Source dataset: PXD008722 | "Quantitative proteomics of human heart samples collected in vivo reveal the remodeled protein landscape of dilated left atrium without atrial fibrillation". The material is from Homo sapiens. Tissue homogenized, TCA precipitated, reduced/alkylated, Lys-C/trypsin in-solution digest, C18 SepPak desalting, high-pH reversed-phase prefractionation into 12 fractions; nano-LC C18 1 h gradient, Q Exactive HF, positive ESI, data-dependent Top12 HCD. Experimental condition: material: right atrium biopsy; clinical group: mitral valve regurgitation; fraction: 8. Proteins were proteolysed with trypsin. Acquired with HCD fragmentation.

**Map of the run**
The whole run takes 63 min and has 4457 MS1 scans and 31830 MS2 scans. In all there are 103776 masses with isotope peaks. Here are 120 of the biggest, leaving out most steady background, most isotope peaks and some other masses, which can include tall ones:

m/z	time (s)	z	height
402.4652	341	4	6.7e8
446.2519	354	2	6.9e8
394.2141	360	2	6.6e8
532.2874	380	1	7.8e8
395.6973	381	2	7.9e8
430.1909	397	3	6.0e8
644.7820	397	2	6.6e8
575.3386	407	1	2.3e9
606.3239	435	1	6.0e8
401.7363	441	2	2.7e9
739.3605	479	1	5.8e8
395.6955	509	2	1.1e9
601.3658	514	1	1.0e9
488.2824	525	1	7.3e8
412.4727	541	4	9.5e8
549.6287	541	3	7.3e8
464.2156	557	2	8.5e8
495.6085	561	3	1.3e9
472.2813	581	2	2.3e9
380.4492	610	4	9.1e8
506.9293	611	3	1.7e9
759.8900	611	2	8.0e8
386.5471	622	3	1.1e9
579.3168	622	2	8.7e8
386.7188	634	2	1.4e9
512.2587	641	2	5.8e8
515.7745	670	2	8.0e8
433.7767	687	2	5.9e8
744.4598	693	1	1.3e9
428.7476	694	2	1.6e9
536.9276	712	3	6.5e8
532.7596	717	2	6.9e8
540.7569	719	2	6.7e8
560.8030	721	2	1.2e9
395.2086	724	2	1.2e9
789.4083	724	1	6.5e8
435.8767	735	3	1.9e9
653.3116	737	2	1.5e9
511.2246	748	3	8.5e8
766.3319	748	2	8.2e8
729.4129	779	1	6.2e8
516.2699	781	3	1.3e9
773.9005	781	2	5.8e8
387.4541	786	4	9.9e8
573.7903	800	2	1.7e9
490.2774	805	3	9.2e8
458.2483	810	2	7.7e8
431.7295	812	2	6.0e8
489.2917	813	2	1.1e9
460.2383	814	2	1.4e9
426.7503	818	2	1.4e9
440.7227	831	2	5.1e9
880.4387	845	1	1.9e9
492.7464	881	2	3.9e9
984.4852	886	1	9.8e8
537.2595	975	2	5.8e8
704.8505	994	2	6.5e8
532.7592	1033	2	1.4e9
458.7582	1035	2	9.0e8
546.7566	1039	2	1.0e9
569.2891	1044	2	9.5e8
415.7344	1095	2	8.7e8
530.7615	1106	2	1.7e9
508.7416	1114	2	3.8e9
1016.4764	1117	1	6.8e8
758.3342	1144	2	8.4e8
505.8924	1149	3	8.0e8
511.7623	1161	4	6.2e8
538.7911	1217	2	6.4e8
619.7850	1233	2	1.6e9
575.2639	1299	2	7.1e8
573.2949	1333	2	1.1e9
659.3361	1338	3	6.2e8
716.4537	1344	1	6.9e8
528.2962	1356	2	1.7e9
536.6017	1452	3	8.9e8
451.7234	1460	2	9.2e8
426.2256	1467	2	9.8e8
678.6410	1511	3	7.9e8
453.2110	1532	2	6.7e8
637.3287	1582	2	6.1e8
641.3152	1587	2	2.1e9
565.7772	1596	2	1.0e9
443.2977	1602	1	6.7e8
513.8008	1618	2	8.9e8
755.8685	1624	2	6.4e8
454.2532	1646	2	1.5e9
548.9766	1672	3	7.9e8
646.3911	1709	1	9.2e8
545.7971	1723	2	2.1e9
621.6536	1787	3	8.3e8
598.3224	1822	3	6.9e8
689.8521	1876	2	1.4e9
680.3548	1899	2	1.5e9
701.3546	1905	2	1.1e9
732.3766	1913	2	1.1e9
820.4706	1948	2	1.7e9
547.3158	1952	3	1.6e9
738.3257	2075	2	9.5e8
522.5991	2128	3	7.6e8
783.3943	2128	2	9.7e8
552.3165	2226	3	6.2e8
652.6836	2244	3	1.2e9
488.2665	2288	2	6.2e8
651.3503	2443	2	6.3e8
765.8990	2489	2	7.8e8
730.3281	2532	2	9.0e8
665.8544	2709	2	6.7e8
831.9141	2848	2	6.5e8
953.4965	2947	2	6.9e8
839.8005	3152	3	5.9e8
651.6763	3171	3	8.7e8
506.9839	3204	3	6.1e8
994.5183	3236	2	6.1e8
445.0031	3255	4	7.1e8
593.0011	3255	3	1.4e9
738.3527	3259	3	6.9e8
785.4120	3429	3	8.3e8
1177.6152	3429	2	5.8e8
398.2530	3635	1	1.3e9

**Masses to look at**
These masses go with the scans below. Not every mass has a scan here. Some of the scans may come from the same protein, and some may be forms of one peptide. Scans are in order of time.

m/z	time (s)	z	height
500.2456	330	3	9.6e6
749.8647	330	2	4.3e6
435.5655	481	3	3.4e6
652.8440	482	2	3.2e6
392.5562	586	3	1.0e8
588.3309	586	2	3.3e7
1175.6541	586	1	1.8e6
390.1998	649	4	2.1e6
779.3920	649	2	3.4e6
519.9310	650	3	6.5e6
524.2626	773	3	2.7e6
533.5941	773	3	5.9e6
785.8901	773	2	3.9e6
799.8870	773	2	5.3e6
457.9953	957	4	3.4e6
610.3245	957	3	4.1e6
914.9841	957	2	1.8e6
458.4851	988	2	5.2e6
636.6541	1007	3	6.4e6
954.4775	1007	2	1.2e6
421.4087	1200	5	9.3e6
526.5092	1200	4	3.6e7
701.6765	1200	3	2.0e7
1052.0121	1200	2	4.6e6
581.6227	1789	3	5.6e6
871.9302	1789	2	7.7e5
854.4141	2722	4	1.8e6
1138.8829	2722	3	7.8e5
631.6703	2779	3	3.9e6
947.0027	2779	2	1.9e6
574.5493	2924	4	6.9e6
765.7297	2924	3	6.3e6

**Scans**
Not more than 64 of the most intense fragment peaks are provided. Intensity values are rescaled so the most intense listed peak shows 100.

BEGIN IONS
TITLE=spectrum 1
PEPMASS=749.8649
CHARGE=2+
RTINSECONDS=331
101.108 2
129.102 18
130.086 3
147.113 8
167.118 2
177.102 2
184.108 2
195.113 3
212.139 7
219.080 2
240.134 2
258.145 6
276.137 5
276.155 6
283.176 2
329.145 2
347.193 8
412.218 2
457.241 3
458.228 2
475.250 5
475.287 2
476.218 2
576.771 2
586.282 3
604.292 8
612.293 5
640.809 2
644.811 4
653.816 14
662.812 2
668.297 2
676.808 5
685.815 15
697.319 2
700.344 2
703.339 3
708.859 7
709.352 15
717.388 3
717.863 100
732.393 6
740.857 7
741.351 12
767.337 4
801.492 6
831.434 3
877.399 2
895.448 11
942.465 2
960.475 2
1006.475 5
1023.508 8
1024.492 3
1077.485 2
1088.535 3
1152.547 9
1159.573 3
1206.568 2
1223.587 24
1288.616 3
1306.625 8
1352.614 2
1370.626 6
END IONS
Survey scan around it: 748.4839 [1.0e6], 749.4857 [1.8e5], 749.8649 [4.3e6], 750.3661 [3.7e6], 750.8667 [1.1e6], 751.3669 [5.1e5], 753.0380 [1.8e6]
Fragment ions: 101.108: a1, 129.102: y1-H2O, 130.086: y1-NH3, 147.113: y1, 212.139: b2-CH4SO, 219.080: internal M(ox)A, 258.145: y2-H2O, 276.137: b2, 276.155: y2, 283.176: b3-CH4SO, 329.145: internal AEQ, 347.193: y3, 412.218: b4-CH4SO, 457.241: y4-H2O, 458.228: y4-NH3, 475.250: y4, 476.218: b4, 576.771: b9++, 586.282: y5-H2O, 604.292: y5, 612.293: b10++, 653.816: y11-CH4SO++, 668.297: b11-NH3++, 676.808: b11++, 685.815: y11++, 703.339: b6-CH4SO, 717.863: p-CH4SO++, 732.393: y6, 740.857: p-H2O++, 741.351: p-NH3++, 767.337: b6, 831.434: b7-CH4SO, 960.475: b8-CH4SO, 1006.475: b8-H2O, 1023.508: y8, 1088.535: b9-CH4SO, 1152.547: b9, 1159.573: b10-CH4SO, 1223.587: b10, 1288.616: b11-CH4SO, 1306.625: y11-CH4SO, 1352.614: b11, 1370.626: y11
Putative peptide: KM(ox)AEQYKEQAEK - 0.99
Source protein: Myosin-11 (MYH11, P35749)

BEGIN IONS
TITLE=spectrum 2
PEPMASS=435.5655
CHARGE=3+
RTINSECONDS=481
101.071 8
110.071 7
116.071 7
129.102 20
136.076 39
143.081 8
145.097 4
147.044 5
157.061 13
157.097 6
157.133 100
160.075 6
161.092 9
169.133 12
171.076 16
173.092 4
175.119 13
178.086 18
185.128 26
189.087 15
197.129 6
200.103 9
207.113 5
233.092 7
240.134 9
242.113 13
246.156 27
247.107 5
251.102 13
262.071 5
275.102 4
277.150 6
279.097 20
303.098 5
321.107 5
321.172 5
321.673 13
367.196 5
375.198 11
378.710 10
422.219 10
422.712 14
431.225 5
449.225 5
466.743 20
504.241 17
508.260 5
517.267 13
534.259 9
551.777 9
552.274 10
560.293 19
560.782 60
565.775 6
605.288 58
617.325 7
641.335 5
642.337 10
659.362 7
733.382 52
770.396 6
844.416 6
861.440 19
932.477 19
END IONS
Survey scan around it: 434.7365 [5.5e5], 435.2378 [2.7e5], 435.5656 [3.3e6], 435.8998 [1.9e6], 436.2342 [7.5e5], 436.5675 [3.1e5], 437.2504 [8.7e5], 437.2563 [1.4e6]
Fragment ions: 101.071: imm(Q), 145.097: internal TA-CO, 157.133: a2, 161.092: internal ST-CO, 171.076: internal ST-H2O, 173.092: internal TA, 175.119: y1, 185.128: b2, 189.087: internal ST, 200.103: internal AQ, 246.156: y2, 367.196: y6++, 375.198: y3, 422.219: y7-H2O++, 422.712: y7-NH3++, 431.225: y7++, 466.743: y8++, 504.241: y4, 508.260: y9-H2O++, 517.267: y9++, 551.777: y10-H2O++, 552.274: y10-NH3++, 560.782: y10++, 605.288: y5, 617.325: y11++, 733.382: y6, 844.416: y7-NH3, 861.440: y7, 932.477: y8
Putative peptide: ALSTAQKTEEAR - 0.99
Source protein: Golgin subfamily A member 4 (GOLGA4, Q13439)

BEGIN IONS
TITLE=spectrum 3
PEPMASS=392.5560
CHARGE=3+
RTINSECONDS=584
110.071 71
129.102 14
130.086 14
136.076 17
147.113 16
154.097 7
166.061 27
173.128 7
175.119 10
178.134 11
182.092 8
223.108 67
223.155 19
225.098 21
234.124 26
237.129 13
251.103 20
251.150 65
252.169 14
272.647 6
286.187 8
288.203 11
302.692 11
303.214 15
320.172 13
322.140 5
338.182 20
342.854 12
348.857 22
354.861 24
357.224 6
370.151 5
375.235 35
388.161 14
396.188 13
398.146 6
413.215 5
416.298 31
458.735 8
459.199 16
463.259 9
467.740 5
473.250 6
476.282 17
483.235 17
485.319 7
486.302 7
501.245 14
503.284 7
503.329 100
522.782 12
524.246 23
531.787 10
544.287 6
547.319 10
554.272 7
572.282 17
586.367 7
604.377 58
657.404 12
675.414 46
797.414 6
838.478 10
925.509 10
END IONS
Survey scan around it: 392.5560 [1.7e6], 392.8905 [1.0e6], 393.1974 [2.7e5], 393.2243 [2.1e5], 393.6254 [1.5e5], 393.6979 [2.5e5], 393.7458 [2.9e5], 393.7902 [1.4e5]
Fragment ions: 110.071: imm(H), 129.102: y1-H2O, 130.086: y1-NH3, 136.076: imm(Y), 147.113: y1, 223.108: internal SY-CO, 223.155: a2, 225.098: internal HS, 251.103: internal SY, 251.150: b2, 252.169: y4++, 286.187: y2-NH3, 302.692: y5++, 303.214: y2, 320.172: b3-H2O, 322.140: internal SYA, 338.182: b3, 354.861: y9+++, 357.224: internal SIR, 370.151: internal HSY-H2O, 388.161: internal HSY, 416.298: y3, 459.199: internal HSYA, 463.259: y8++, 473.250: a4, 483.235: b4-H2O, 485.319: y4-H2O, 486.302: y4-NH3, 501.245: b4, 503.329: y4, 522.782: y9-H2O++, 531.787: y9++, 544.287: a5, 554.272: b5-H2O, 572.282: b5, 586.367: y5-H2O, 604.377: y5, 657.404: y6-H2O, 675.414: y6, 838.478: y7, 925.509: y8
Putative peptide: LHSYATSIRK - 0.99
Source protein: Isocitrate dehydrogenase [NAD] subunit gamma, mitochondrial (IDH3G, P51553)

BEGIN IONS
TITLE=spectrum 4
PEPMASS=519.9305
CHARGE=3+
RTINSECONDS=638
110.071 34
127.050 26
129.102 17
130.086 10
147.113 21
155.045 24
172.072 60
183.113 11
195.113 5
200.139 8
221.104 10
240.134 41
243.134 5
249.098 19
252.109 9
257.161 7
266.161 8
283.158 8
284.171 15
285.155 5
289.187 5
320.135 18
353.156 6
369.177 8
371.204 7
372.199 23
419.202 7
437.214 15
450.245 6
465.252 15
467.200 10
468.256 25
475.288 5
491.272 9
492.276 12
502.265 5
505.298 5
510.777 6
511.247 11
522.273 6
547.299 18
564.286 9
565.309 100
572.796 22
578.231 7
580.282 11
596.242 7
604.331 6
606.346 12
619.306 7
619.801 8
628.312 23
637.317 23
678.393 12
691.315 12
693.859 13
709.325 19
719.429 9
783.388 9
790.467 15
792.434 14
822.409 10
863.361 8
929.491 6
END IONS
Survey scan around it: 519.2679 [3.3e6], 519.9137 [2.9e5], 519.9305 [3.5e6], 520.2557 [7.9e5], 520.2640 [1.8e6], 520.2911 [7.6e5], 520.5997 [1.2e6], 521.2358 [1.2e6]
Fragment ions: 110.071: imm(H), 129.102: y1-H2O, 130.086: y1-NH3, 147.113: y1, 155.045: b2-NH3, 172.072: b2, 195.113: internal PP, 243.134: internal IE, 252.109: internal NH, 257.161: a3, 266.161: y2-H2O, 283.158: y5++, 284.171: y2, 285.155: b3, 353.156: internal TNH, 371.204: y3, 419.202: internal PPSH, 450.245: y4-H2O, 465.252: y8++, 467.200: internal TNHN, 468.256: y4, 522.273: y9++, 547.299: y5-H2O, 564.286: y10-NH3++, 565.309: y5, 572.796: y10++, 628.312: y11-H2O++, 637.317: y11++, 678.393: y6, 693.859: y12++, 792.434: y7, 863.361: b8-NH3, 929.491: y8
Putative peptide: GNIETNHNLPPSHK - 0.99
Source protein: Isocitrate dehydrogenase [NAD] subunit gamma, mitochondrial (IDH3G, P51553)

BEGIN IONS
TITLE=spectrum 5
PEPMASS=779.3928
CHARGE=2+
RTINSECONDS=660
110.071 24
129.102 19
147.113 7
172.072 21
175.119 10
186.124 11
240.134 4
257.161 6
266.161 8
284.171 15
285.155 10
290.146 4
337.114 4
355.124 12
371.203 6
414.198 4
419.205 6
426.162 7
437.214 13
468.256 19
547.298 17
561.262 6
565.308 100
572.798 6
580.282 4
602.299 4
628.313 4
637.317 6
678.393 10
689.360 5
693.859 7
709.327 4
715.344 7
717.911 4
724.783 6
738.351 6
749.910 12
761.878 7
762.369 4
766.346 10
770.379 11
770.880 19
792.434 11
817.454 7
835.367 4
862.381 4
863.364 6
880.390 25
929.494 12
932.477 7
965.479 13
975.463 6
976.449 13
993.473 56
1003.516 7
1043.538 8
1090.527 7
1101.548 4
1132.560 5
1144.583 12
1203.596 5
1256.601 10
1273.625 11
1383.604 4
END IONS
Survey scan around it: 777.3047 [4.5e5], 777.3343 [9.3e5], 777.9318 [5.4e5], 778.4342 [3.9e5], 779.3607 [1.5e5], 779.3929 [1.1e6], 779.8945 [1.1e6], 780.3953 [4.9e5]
The same neutral mass as scan 4, at another charge and at about the same time. The peaks in common include that scan's y4, y5, y6, y7, y8, y10++, y11++ and y12++.
Fragment ions: 110.071: imm(H), 129.102: y1-H2O, 147.113: y1, 172.072: b2, 257.161: a3, 266.161: y2-H2O, 284.171: y2, 285.155: b3, 371.203: y3, 414.198: b4, 419.205: internal PPSH, 468.256: y4, 547.298: y5-H2O, 565.308: y5, 572.798: y10++, 628.313: y11-H2O++, 637.317: y11++, 678.393: y6, 693.859: y12++, 738.351: a7, 766.346: b7, 770.379: p-H2O++, 770.880: p-NH3++, 792.434: y7, 862.381: b8-H2O, 863.364: b8-NH3, 880.390: b8, 929.494: y8, 965.479: a9, 975.463: b9-H2O, 976.449: b9-NH3, 993.473: b9, 1043.538: y9, 1090.527: b10, 1144.583: y10, 1256.601: b12-H2O, 1273.625: y11
Putative peptide: GNIETNHNLPPSHK - 0.99
Source protein: Isocitrate dehydrogenase [NAD] subunit gamma, mitochondrial (IDH3G, P51553)

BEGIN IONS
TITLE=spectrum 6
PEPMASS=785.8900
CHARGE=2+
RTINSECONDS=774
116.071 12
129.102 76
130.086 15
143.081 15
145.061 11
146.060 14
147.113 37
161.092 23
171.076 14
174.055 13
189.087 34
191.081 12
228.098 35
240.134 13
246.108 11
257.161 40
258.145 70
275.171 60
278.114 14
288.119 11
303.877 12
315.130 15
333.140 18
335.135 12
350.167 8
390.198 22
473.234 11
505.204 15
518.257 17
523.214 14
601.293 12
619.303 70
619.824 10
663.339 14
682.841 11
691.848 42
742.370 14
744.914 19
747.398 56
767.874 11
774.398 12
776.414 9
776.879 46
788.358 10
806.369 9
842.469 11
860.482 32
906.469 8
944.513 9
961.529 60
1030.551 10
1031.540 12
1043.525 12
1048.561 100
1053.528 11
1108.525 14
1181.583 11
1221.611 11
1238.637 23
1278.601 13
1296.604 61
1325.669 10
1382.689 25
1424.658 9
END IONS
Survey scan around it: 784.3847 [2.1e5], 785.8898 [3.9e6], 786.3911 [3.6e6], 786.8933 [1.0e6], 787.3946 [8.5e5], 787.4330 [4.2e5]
Fragment ions: 129.102: y1-H2O, 130.086: y1-NH3, 145.061: internal GS, 147.113: y1, 161.092: a2, 171.076: b2-H2O, 189.087: b2, 228.098: b3-H2O, 246.108: b3, 257.161: y2-H2O, 258.145: y2-NH3, 275.171: y2, 278.114: internal SW(kyn), 315.130: b4-H2O, 333.140: b4, 335.135: internal GSW(kyn), 390.198: y3, 473.234: internal KTQD, 505.204: b5-H2O, 518.257: y4, 523.214: b5, 601.293: y5-H2O, 619.303: y5, 619.824: y10++, 663.339: y11++, 682.841: y12-H2O++, 691.848: y12++, 742.370: y13++, 747.398: y6, 776.879: p-H2O++, 806.369: b8-H2O, 842.469: y7-H2O, 860.482: y7, 961.529: y8, 1030.551: y9-H2O, 1031.540: y9-NH3, 1048.561: y9, 1053.528: b10, 1181.583: b11, 1221.611: y10-NH3, 1238.637: y10, 1278.601: b12-H2O, 1296.604: b12, 1325.669: y11, 1382.689: y12, 1424.658: b13
Putative peptide: STGSW(kyn)STLKTQDQK - 0.90
Source protein: Complement factor B (CFB, P00751)

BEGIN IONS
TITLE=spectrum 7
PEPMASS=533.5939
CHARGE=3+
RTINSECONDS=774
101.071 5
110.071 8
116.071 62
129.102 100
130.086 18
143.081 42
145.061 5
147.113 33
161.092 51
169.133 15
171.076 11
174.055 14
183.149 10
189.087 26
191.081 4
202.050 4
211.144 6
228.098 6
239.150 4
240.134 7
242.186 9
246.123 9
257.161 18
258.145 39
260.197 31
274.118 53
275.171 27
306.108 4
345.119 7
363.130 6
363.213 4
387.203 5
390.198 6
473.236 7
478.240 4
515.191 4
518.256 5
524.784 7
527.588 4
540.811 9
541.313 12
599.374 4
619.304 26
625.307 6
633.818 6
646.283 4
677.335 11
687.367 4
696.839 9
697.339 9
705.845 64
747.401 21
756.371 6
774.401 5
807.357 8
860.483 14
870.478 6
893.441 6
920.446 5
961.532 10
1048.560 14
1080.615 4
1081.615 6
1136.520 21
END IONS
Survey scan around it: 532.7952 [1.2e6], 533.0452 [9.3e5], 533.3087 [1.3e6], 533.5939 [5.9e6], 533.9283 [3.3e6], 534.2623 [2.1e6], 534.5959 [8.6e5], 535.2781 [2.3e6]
Relative to scan 6, the neutral mass is about 27.99 Da heavier. The peaks in common include that scan's y2, y3, y4, y5, y6, y7, y8 and y9. Shifted by that mass, divided by the ion's charge: that scan's y10++ to 633.818, y11++ to 677.335, y12++ to 705.845, y13++ to 756.371.
Fragment ions: 101.071: imm(Q), 129.102: y1-H2O, 130.086: y1-NH3, 145.061: internal GS, 147.113: y1, 161.092: a2, 171.076: b2-H2O, 189.087: b2, 228.098: b3-H2O, 242.186: internal LK, 257.161: y2-H2O, 258.145: y2-NH3, 275.171: y2, 306.108: internal SW(diox), 345.119: internal GSW(diox)-H2O, 363.130: internal GSW(diox), 390.198: y3, 473.236: internal KTQD, 518.256: y4, 524.784: y9++, 527.588: p-H2O+++, 619.304: y5, 625.307: y10-NH3++, 633.818: y10++, 677.335: y11++, 696.839: y12-H2O++, 697.339: y12-NH3++, 705.845: y12++, 747.401: y6, 756.371: y13++, 860.483: y7, 961.532: y8, 1048.560: y9
Putative peptide: STGSW(diox)STLKTQDQK - 0.90
Source protein: Complement factor B (CFB, P00751)

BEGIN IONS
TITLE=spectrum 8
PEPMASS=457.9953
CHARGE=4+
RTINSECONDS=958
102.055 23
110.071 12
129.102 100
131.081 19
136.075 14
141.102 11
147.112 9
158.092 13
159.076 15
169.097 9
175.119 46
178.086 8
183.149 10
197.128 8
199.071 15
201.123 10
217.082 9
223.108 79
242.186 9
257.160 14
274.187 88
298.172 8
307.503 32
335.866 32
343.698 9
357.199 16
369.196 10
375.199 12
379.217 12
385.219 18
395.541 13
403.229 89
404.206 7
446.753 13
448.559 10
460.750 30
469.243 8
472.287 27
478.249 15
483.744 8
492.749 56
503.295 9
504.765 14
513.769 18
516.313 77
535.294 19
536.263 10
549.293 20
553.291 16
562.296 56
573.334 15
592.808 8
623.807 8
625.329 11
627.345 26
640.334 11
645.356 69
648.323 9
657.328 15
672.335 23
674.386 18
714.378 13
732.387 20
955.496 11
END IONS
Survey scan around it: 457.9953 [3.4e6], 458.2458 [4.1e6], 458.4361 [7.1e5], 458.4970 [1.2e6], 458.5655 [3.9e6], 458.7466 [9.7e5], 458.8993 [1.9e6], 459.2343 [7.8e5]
Fragment ions: 102.055: imm(E), 110.071: imm(H), 158.092: y1-NH3, 175.119: y1, 199.071: internal ES-H2O, 201.123: internal IS, 217.082: internal ES, 242.186: b2, 257.160: y2-NH3, 274.187: y2, 385.219: y3-H2O, 395.541: b10+++, 403.229: y3, 483.744: b8-H2O++, 492.749: b8++, 516.313: y4, 549.293: b9++, 592.808: b10++, 627.345: y5-H2O, 645.356: y5, 648.323: b11-H2O++, 657.328: b11++, 714.378: y6-H2O, 732.387: y6
Putative peptide: LKNKHESM(ox)ISELEVR - 0.98
Source protein: Myosin-11 (MYH11, P35749)
Probable co-eluting peptide: SYPASGHTTPLSR, 3+, precursor 458.57. Ions: 472.287: y4, 573.334: y5, 674.386: y6, 955.496: y9

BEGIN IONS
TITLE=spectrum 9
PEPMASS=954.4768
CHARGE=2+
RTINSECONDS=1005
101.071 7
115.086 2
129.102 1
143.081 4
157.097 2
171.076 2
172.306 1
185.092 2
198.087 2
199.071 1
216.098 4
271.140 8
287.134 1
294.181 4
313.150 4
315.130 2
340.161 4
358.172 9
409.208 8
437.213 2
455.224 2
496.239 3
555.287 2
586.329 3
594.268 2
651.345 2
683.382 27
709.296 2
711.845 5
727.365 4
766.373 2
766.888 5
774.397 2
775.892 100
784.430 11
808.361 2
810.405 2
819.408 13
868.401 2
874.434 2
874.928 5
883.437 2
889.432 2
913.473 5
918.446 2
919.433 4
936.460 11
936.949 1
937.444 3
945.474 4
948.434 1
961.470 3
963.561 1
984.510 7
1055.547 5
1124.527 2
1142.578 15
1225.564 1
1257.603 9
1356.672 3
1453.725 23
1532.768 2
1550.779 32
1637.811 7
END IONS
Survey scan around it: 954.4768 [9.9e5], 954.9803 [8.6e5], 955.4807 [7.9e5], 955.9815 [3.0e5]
Fragment ions: 101.071: imm(Q), 115.086: a2, 129.102: y1-H2O, 143.081: b2, 157.097: internal SP-CO, 185.092: internal SP, 198.087: internal QS-H2O, 216.098: internal QS, 271.140: b3, 287.134: internal AQS, 294.181: internal PPV, 313.150: internal QSP, 340.161: b4-H2O, 358.172: b4, 409.208: internal PPVD, 437.213: b5-H2O, 455.224: b5, 496.239: internal PPVDS, 586.329: y5, 651.345: b7, 683.382: y6, 727.365: y14++, 766.373: b8, 766.888: y15-H2O++, 775.892: y15++, 784.430: y7, 810.405: y16-H2O++, 819.408: y16++, 874.434: y17-H2O++, 874.928: y17-NH3++, 883.437: y17++, 913.473: y8, 945.474: p-H2O++, 984.510: y9, 1055.547: y10, 1124.527: b12, 1142.578: y11, 1225.564: b13, 1257.603: y12, 1356.672: y13, 1453.725: y14, 1532.768: y15-H2O, 1550.779: y15, 1637.811: y16
Putative peptide: AAQSPPVDSAAETPPREGK - 0.99
Source protein: Heat shock protein beta-3 (HSPB3, Q12988)

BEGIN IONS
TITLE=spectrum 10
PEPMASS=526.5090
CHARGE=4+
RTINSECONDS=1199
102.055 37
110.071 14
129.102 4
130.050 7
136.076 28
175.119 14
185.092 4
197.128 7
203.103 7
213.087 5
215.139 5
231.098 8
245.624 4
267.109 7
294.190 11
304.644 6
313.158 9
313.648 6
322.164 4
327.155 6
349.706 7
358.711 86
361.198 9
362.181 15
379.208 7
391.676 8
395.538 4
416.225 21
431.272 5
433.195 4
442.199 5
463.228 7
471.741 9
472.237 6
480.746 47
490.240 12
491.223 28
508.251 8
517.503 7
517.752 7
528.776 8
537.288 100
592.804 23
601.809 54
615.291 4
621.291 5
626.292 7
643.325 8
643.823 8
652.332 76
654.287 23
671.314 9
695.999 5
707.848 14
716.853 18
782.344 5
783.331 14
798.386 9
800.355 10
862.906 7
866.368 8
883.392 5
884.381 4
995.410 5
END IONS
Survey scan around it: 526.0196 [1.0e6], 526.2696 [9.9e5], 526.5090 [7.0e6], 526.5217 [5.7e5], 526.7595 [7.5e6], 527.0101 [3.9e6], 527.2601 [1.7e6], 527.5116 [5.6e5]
Fragment ions: 102.055: imm(E), 110.071: imm(H), 136.076: imm(Y), 175.119: y1, 203.103: internal ET-CO, 213.087: internal ET-H2O, 231.098: internal ET, 245.624: b4-H2O++, 267.109: internal HE, 294.190: y4++, 327.155: b5-H2O++, 349.706: y5-H2O++, 358.711: y5++, 361.198: b3-H2O, 362.181: b3-NH3, 379.208: b3, 391.676: b6-H2O++, 416.225: y6++, 431.272: y3, 442.199: b7-H2O++, 471.741: y7-H2O++, 472.237: y7-NH3++, 480.746: y7++, 490.240: b4-H2O, 491.223: b4-NH3, 508.251: b4, 528.776: y8-NH3++, 537.288: y8++, 592.804: y9-H2O++, 601.809: y9++, 621.291: y14+++, 643.325: y10-H2O++, 643.823: y10-NH3++, 652.332: y10++, 654.287: b5-NH3, 671.314: b5, 707.848: y11-H2O++, 716.853: y11++, 782.344: b6-H2O, 783.331: b6-NH3, 798.386: y12++, 800.355: b6, 862.906: y13++, 883.392: b7-H2O, 884.381: b7-NH3
Putative peptide: QLHEYETELEDERKQR - 0.99
Source protein: Myosin-11 (MYH11, P35749)

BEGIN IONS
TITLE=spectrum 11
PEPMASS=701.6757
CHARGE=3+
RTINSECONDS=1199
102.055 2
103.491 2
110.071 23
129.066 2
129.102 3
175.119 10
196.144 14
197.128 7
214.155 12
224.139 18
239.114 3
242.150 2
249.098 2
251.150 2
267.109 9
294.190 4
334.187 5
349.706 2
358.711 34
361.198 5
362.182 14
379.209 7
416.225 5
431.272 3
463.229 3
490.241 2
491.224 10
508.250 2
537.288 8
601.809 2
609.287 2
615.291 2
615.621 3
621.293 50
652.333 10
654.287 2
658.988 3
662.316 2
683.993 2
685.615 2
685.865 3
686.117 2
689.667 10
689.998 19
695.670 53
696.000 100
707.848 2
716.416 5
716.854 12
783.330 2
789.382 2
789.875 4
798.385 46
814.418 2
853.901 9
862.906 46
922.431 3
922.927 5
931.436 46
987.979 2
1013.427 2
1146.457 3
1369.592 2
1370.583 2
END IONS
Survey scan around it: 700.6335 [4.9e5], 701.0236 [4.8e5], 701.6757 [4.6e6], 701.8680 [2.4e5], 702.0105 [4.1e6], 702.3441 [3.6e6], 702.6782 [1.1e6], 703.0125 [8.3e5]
The same neutral mass as scan 10, in a different charge state and at about the same time. Shared peaks include scan 10's y6++, y8++, y9++, y10++, y11++, y12++, y13++ and y14+++.
Fragment ions: 102.055: imm(E), 110.071: imm(H), 175.119: y1, 214.155: a2, 224.139: b2-H2O, 239.114: internal HE-CO, 242.150: b2, 249.098: internal HE-H2O, 251.150: internal LH, 267.109: internal HE, 294.190: y4++, 349.706: y5-H2O++, 358.711: y5++, 361.198: b3-H2O, 362.182: b3-NH3, 379.209: b3, 416.225: y6++, 431.272: y3, 490.241: b4-H2O, 491.224: b4-NH3, 508.250: b4, 537.288: y8++, 601.809: y9++, 621.293: y14+++, 652.333: y10++, 654.287: b5-NH3, 658.988: y15+++, 695.670: p-H2O+++, 696.000: p-NH3+++, 707.848: y11-H2O++, 716.416: y5, 716.854: y11++, 783.330: b6-NH3, 789.382: y12-H2O++, 789.875: y12-NH3++, 798.385: y12++, 814.418: y6-NH3, 853.901: y13-H2O++, 862.906: y13++, 922.431: y14-H2O++, 922.927: y14-NH3++, 931.436: y14++, 987.979: y15++, 1013.427: b8-NH3, 1369.592: b11-H2O, 1370.583: b11-NH3
Putative peptide: QLHEYETELEDERKQR - 0.99
Source protein: Myosin-11 (MYH11, P35749)

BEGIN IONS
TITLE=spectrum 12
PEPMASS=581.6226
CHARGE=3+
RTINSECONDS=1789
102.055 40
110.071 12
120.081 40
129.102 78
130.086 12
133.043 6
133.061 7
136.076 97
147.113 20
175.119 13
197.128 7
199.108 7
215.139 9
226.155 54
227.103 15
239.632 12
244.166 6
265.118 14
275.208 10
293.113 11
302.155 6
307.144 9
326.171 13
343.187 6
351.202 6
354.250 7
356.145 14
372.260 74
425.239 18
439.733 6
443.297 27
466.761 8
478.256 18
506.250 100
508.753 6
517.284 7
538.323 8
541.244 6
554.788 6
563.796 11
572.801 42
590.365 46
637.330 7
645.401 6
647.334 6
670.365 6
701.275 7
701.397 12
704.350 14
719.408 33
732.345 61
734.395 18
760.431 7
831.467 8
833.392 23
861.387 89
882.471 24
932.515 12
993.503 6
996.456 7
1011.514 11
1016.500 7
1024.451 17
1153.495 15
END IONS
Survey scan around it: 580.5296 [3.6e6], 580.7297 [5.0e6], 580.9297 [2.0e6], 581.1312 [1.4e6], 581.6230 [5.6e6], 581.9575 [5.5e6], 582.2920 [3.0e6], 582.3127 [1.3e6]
Fragment ions: 102.055: imm(E), 120.081: imm(F), 129.102: y1-H2O, 130.086: y1-NH3, 136.076: imm(Y), 147.113: y1, 199.108: internal PE-CO, 226.155: internal PK, 227.103: internal PE, 265.118: internal EY-CO, 275.208: y2, 293.113: internal EY, 302.155: b4++, 343.187: b2, 351.202: y6-H2O++, 354.250: y3-H2O, 356.145: internal PEE, 372.260: y3, 443.297: y4, 478.256: a3, 506.250: b3, 590.365: y5, 701.397: y6-H2O, 704.350: a5, 719.408: y6, 732.345: b5, 833.392: a6, 861.387: b6, 882.471: y7, 993.503: y8-H2O, 996.456: a7, 1011.514: y8, 1024.451: b7, 1153.495: b8
Putative peptide: RWYPEEYEFAPKK - 0.99
Source protein: Oligoribonuclease, mitochondrial (REXO2, Q9Y3B8)

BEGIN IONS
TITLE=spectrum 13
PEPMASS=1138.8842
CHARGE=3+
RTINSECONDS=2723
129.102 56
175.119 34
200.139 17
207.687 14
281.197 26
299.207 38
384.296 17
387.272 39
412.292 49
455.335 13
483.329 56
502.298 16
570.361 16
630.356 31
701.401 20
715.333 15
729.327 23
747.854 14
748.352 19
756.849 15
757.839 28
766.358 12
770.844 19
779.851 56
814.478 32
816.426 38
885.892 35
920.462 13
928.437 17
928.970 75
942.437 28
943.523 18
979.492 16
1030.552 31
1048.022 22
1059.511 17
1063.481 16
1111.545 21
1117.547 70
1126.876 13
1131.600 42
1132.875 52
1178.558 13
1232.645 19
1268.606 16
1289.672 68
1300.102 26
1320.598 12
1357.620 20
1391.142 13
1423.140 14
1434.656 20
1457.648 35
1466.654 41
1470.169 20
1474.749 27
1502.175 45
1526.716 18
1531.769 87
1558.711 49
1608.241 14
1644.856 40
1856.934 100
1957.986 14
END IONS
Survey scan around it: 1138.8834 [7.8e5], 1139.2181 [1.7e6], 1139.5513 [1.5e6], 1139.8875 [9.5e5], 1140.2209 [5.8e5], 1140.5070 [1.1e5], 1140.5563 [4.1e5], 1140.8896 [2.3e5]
Fragment ions: 175.119: y1, 200.139: b2, 281.197: b3-H2O, 299.207: b3, 384.296: a4, 387.272: y3, 412.292: b4, 455.335: a5, 483.329: b5, 502.298: y4, 570.361: b6, 630.356: y5, 701.401: b7, 729.327: b13++, 770.844: b14-H2O++, 779.851: b14++, 814.478: y7, 816.426: b8, 885.892: b16++, 920.462: y18-NH3++, 928.970: y18++, 942.437: b17++, 943.523: y8, 979.492: y19++, 1030.552: y9, 1048.022: y20++, 1059.511: b10, 1063.481: b20++, 1117.547: p-CH4SO+++, 1131.600: y10, 1132.875: p-H2O+++, 1178.558: y22++, 1232.645: y11, 1289.672: y12, 1300.102: y24++, 1320.598: b12, 1357.620: y25++, 1391.142: y26-CH4SO++, 1423.140: y26++, 1434.656: y27-CH4SO++, 1457.648: b13, 1466.654: y27++, 1470.169: y28-CH4SO++, 1474.749: y14, 1502.175: y28++, 1531.769: y15, 1558.711: b14, 1608.241: y30++, 1644.856: y16, 1856.934: y18, 1957.986: y19
Putative peptide: KAVLASMDNENM(ox)HTPDIGGQGTTSEAIQDVIR - 0.99
Source protein: Isocitrate dehydrogenase [NAD] subunit gamma, mitochondrial (IDH3G, P51553)

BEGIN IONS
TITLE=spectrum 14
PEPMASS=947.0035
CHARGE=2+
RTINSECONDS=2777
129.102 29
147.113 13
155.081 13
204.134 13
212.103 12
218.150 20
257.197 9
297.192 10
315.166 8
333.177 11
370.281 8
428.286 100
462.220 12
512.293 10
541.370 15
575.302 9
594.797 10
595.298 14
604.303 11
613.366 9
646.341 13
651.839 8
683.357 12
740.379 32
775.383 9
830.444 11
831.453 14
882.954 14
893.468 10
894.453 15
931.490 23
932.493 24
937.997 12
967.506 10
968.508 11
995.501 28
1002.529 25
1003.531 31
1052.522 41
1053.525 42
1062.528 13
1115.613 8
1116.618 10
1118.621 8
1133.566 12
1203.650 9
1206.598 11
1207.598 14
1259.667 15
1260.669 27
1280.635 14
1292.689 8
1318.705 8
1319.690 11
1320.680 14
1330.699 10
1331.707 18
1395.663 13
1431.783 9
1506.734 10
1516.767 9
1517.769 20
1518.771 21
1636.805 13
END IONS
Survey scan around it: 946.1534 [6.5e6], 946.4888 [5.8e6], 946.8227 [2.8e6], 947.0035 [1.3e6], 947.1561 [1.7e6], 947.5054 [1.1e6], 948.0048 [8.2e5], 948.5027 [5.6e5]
Fragment ions: 129.102: y1-H2O, 147.113: y1, 204.134: y2, 257.197: b2, 315.166: y3-H2O, 333.177: y3, 370.281: b3, 462.220: y4, 575.302: y5, 613.366: b5, 646.341: y6, 775.383: y7, 882.954: y16++, 937.997: p-H2O++, 1002.529: b9-NH3, 1003.531: b9-NH3 isotope, 1062.528: y10, 1118.621: b10, 1133.566: y11, 1280.635: y12, 1318.705: b12, 1395.663: y13, 1431.783: b13, 1636.805: y15
Putative peptide: KKLQDFASTVEALEEGK - 0.99
Source protein: Myosin-11 (MYH11, P35749)

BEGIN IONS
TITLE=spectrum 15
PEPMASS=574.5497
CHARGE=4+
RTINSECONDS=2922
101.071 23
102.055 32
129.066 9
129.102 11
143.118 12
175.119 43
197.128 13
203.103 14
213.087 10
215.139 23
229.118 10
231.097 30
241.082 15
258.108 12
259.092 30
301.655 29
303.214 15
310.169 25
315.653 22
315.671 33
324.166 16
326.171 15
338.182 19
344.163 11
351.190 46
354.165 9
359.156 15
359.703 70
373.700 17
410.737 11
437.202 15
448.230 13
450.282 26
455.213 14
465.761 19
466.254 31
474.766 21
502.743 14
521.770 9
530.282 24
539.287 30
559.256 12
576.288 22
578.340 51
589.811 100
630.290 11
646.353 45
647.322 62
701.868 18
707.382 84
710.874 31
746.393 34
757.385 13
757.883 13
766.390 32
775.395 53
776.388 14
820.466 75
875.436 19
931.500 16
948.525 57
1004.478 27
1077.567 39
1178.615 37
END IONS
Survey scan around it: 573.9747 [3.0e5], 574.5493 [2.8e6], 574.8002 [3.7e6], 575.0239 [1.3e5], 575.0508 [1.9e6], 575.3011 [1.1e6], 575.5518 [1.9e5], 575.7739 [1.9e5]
Fragment ions: 101.071: imm(Q), 102.055: imm(E), 175.119: y1, 197.128: internal LT-H2O, 203.103: internal TE-CO, 213.087: internal TE-H2O, 215.139: internal LT, 229.118: internal VE, 231.097: internal TE, 241.082: internal EE-H2O, 258.108: internal EQ, 259.092: internal EE, 303.214: y2, 315.653: b6-NH3++, 324.166: b6++, 359.156: internal TEQ, 373.700: b7++, 410.737: y6++, 448.230: b4, 450.282: y3, 465.761: y7-H2O++, 466.254: y7-NH3++, 474.766: y7++, 502.743: b9++, 530.282: y8-H2O++, 539.287: y8++, 559.256: b5-NH3, 576.288: b5, 578.340: y4, 589.811: y9++, 646.353: y10++, 647.322: b6, 701.868: y11-H2O++, 707.382: y5, 710.874: y11++, 746.393: b7, 766.390: y12-H2O++, 775.395: y12++, 820.466: y6, 875.436: b8, 931.500: y7-NH3, 948.525: y7, 1004.478: b9, 1077.567: y8, 1178.615: y9
Putative peptide: (pyro)-QKHAQAVEELTEQLEQFKR - 0.99
Source protein: Myosin-11 (MYH11, P35749)

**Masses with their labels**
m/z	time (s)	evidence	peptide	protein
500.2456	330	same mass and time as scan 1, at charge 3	KM(ox)AEQYKEQAEK	MYH11
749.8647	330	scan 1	KM(ox)AEQYKEQAEK	MYH11
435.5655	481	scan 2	ALSTAQKTEEAR	GOLGA4
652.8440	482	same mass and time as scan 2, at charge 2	ALSTAQKTEEAR	GOLGA4
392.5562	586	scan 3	LHSYATSIRK	IDH3G
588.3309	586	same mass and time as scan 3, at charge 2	LHSYATSIRK	IDH3G
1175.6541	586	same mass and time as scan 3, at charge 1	LHSYATSIRK	IDH3G
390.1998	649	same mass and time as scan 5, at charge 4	GNIETNHNLPPSHK	IDH3G
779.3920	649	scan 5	GNIETNHNLPPSHK	IDH3G
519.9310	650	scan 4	GNIETNHNLPPSHK	IDH3G
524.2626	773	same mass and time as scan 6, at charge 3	STGSW(kyn)STLKTQDQK	CFB
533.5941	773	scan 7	STGSW(diox)STLKTQDQK	CFB
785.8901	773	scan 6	STGSW(kyn)STLKTQDQK	CFB
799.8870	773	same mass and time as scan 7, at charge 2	STGSW(diox)STLKTQDQK	CFB
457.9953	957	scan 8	LKNKHESM(ox)ISELEVR	MYH11
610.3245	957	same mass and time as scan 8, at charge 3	LKNKHESM(ox)ISELEVR	MYH11
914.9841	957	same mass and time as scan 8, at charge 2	LKNKHESM(ox)ISELEVR	MYH11
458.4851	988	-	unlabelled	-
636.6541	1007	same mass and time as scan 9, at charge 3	AAQSPPVDSAAETPPREGK	HSPB3
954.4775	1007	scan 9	AAQSPPVDSAAETPPREGK	HSPB3
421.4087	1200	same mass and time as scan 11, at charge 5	QLHEYETELEDERKQR	MYH11
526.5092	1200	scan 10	QLHEYETELEDERKQR	MYH11
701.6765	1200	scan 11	QLHEYETELEDERKQR	MYH11
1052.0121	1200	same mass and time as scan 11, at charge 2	QLHEYETELEDERKQR	MYH11
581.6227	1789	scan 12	RWYPEEYEFAPKK	REXO2
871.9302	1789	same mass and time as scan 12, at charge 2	RWYPEEYEFAPKK	REXO2
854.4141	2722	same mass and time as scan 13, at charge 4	KAVLASMDNENM(ox)HTPDIGGQGTTSEAIQDVIR	IDH3G
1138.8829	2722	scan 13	KAVLASMDNENM(ox)HTPDIGGQGTTSEAIQDVIR	IDH3G
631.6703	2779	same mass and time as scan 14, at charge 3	KKLQDFASTVEALEEGK	MYH11
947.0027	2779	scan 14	KKLQDFASTVEALEEGK	MYH11
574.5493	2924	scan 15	(pyro)-QKHAQAVEELTEQLEQFKR	MYH11
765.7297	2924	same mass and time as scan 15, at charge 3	(pyro)-QKHAQAVEELTEQLEQFKR	MYH11

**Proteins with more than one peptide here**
- Scans 1, 8, 10, 11, 14 and 15: 5 peptides of Myosin-11 (MYH11, P35749). These scans cover residues 1028-1042, 1199-1217, 1378-1394, 1597-1612 and 1863-1874 of its 1972 residues.
- Scans 3, 4, 5 and 13: 3 peptides of Isocitrate dehydrogenase [NAD] subunit gamma, mitochondrial (IDH3G, P51553). These scans cover residues 116-129 and 341-381 of its 393 residues.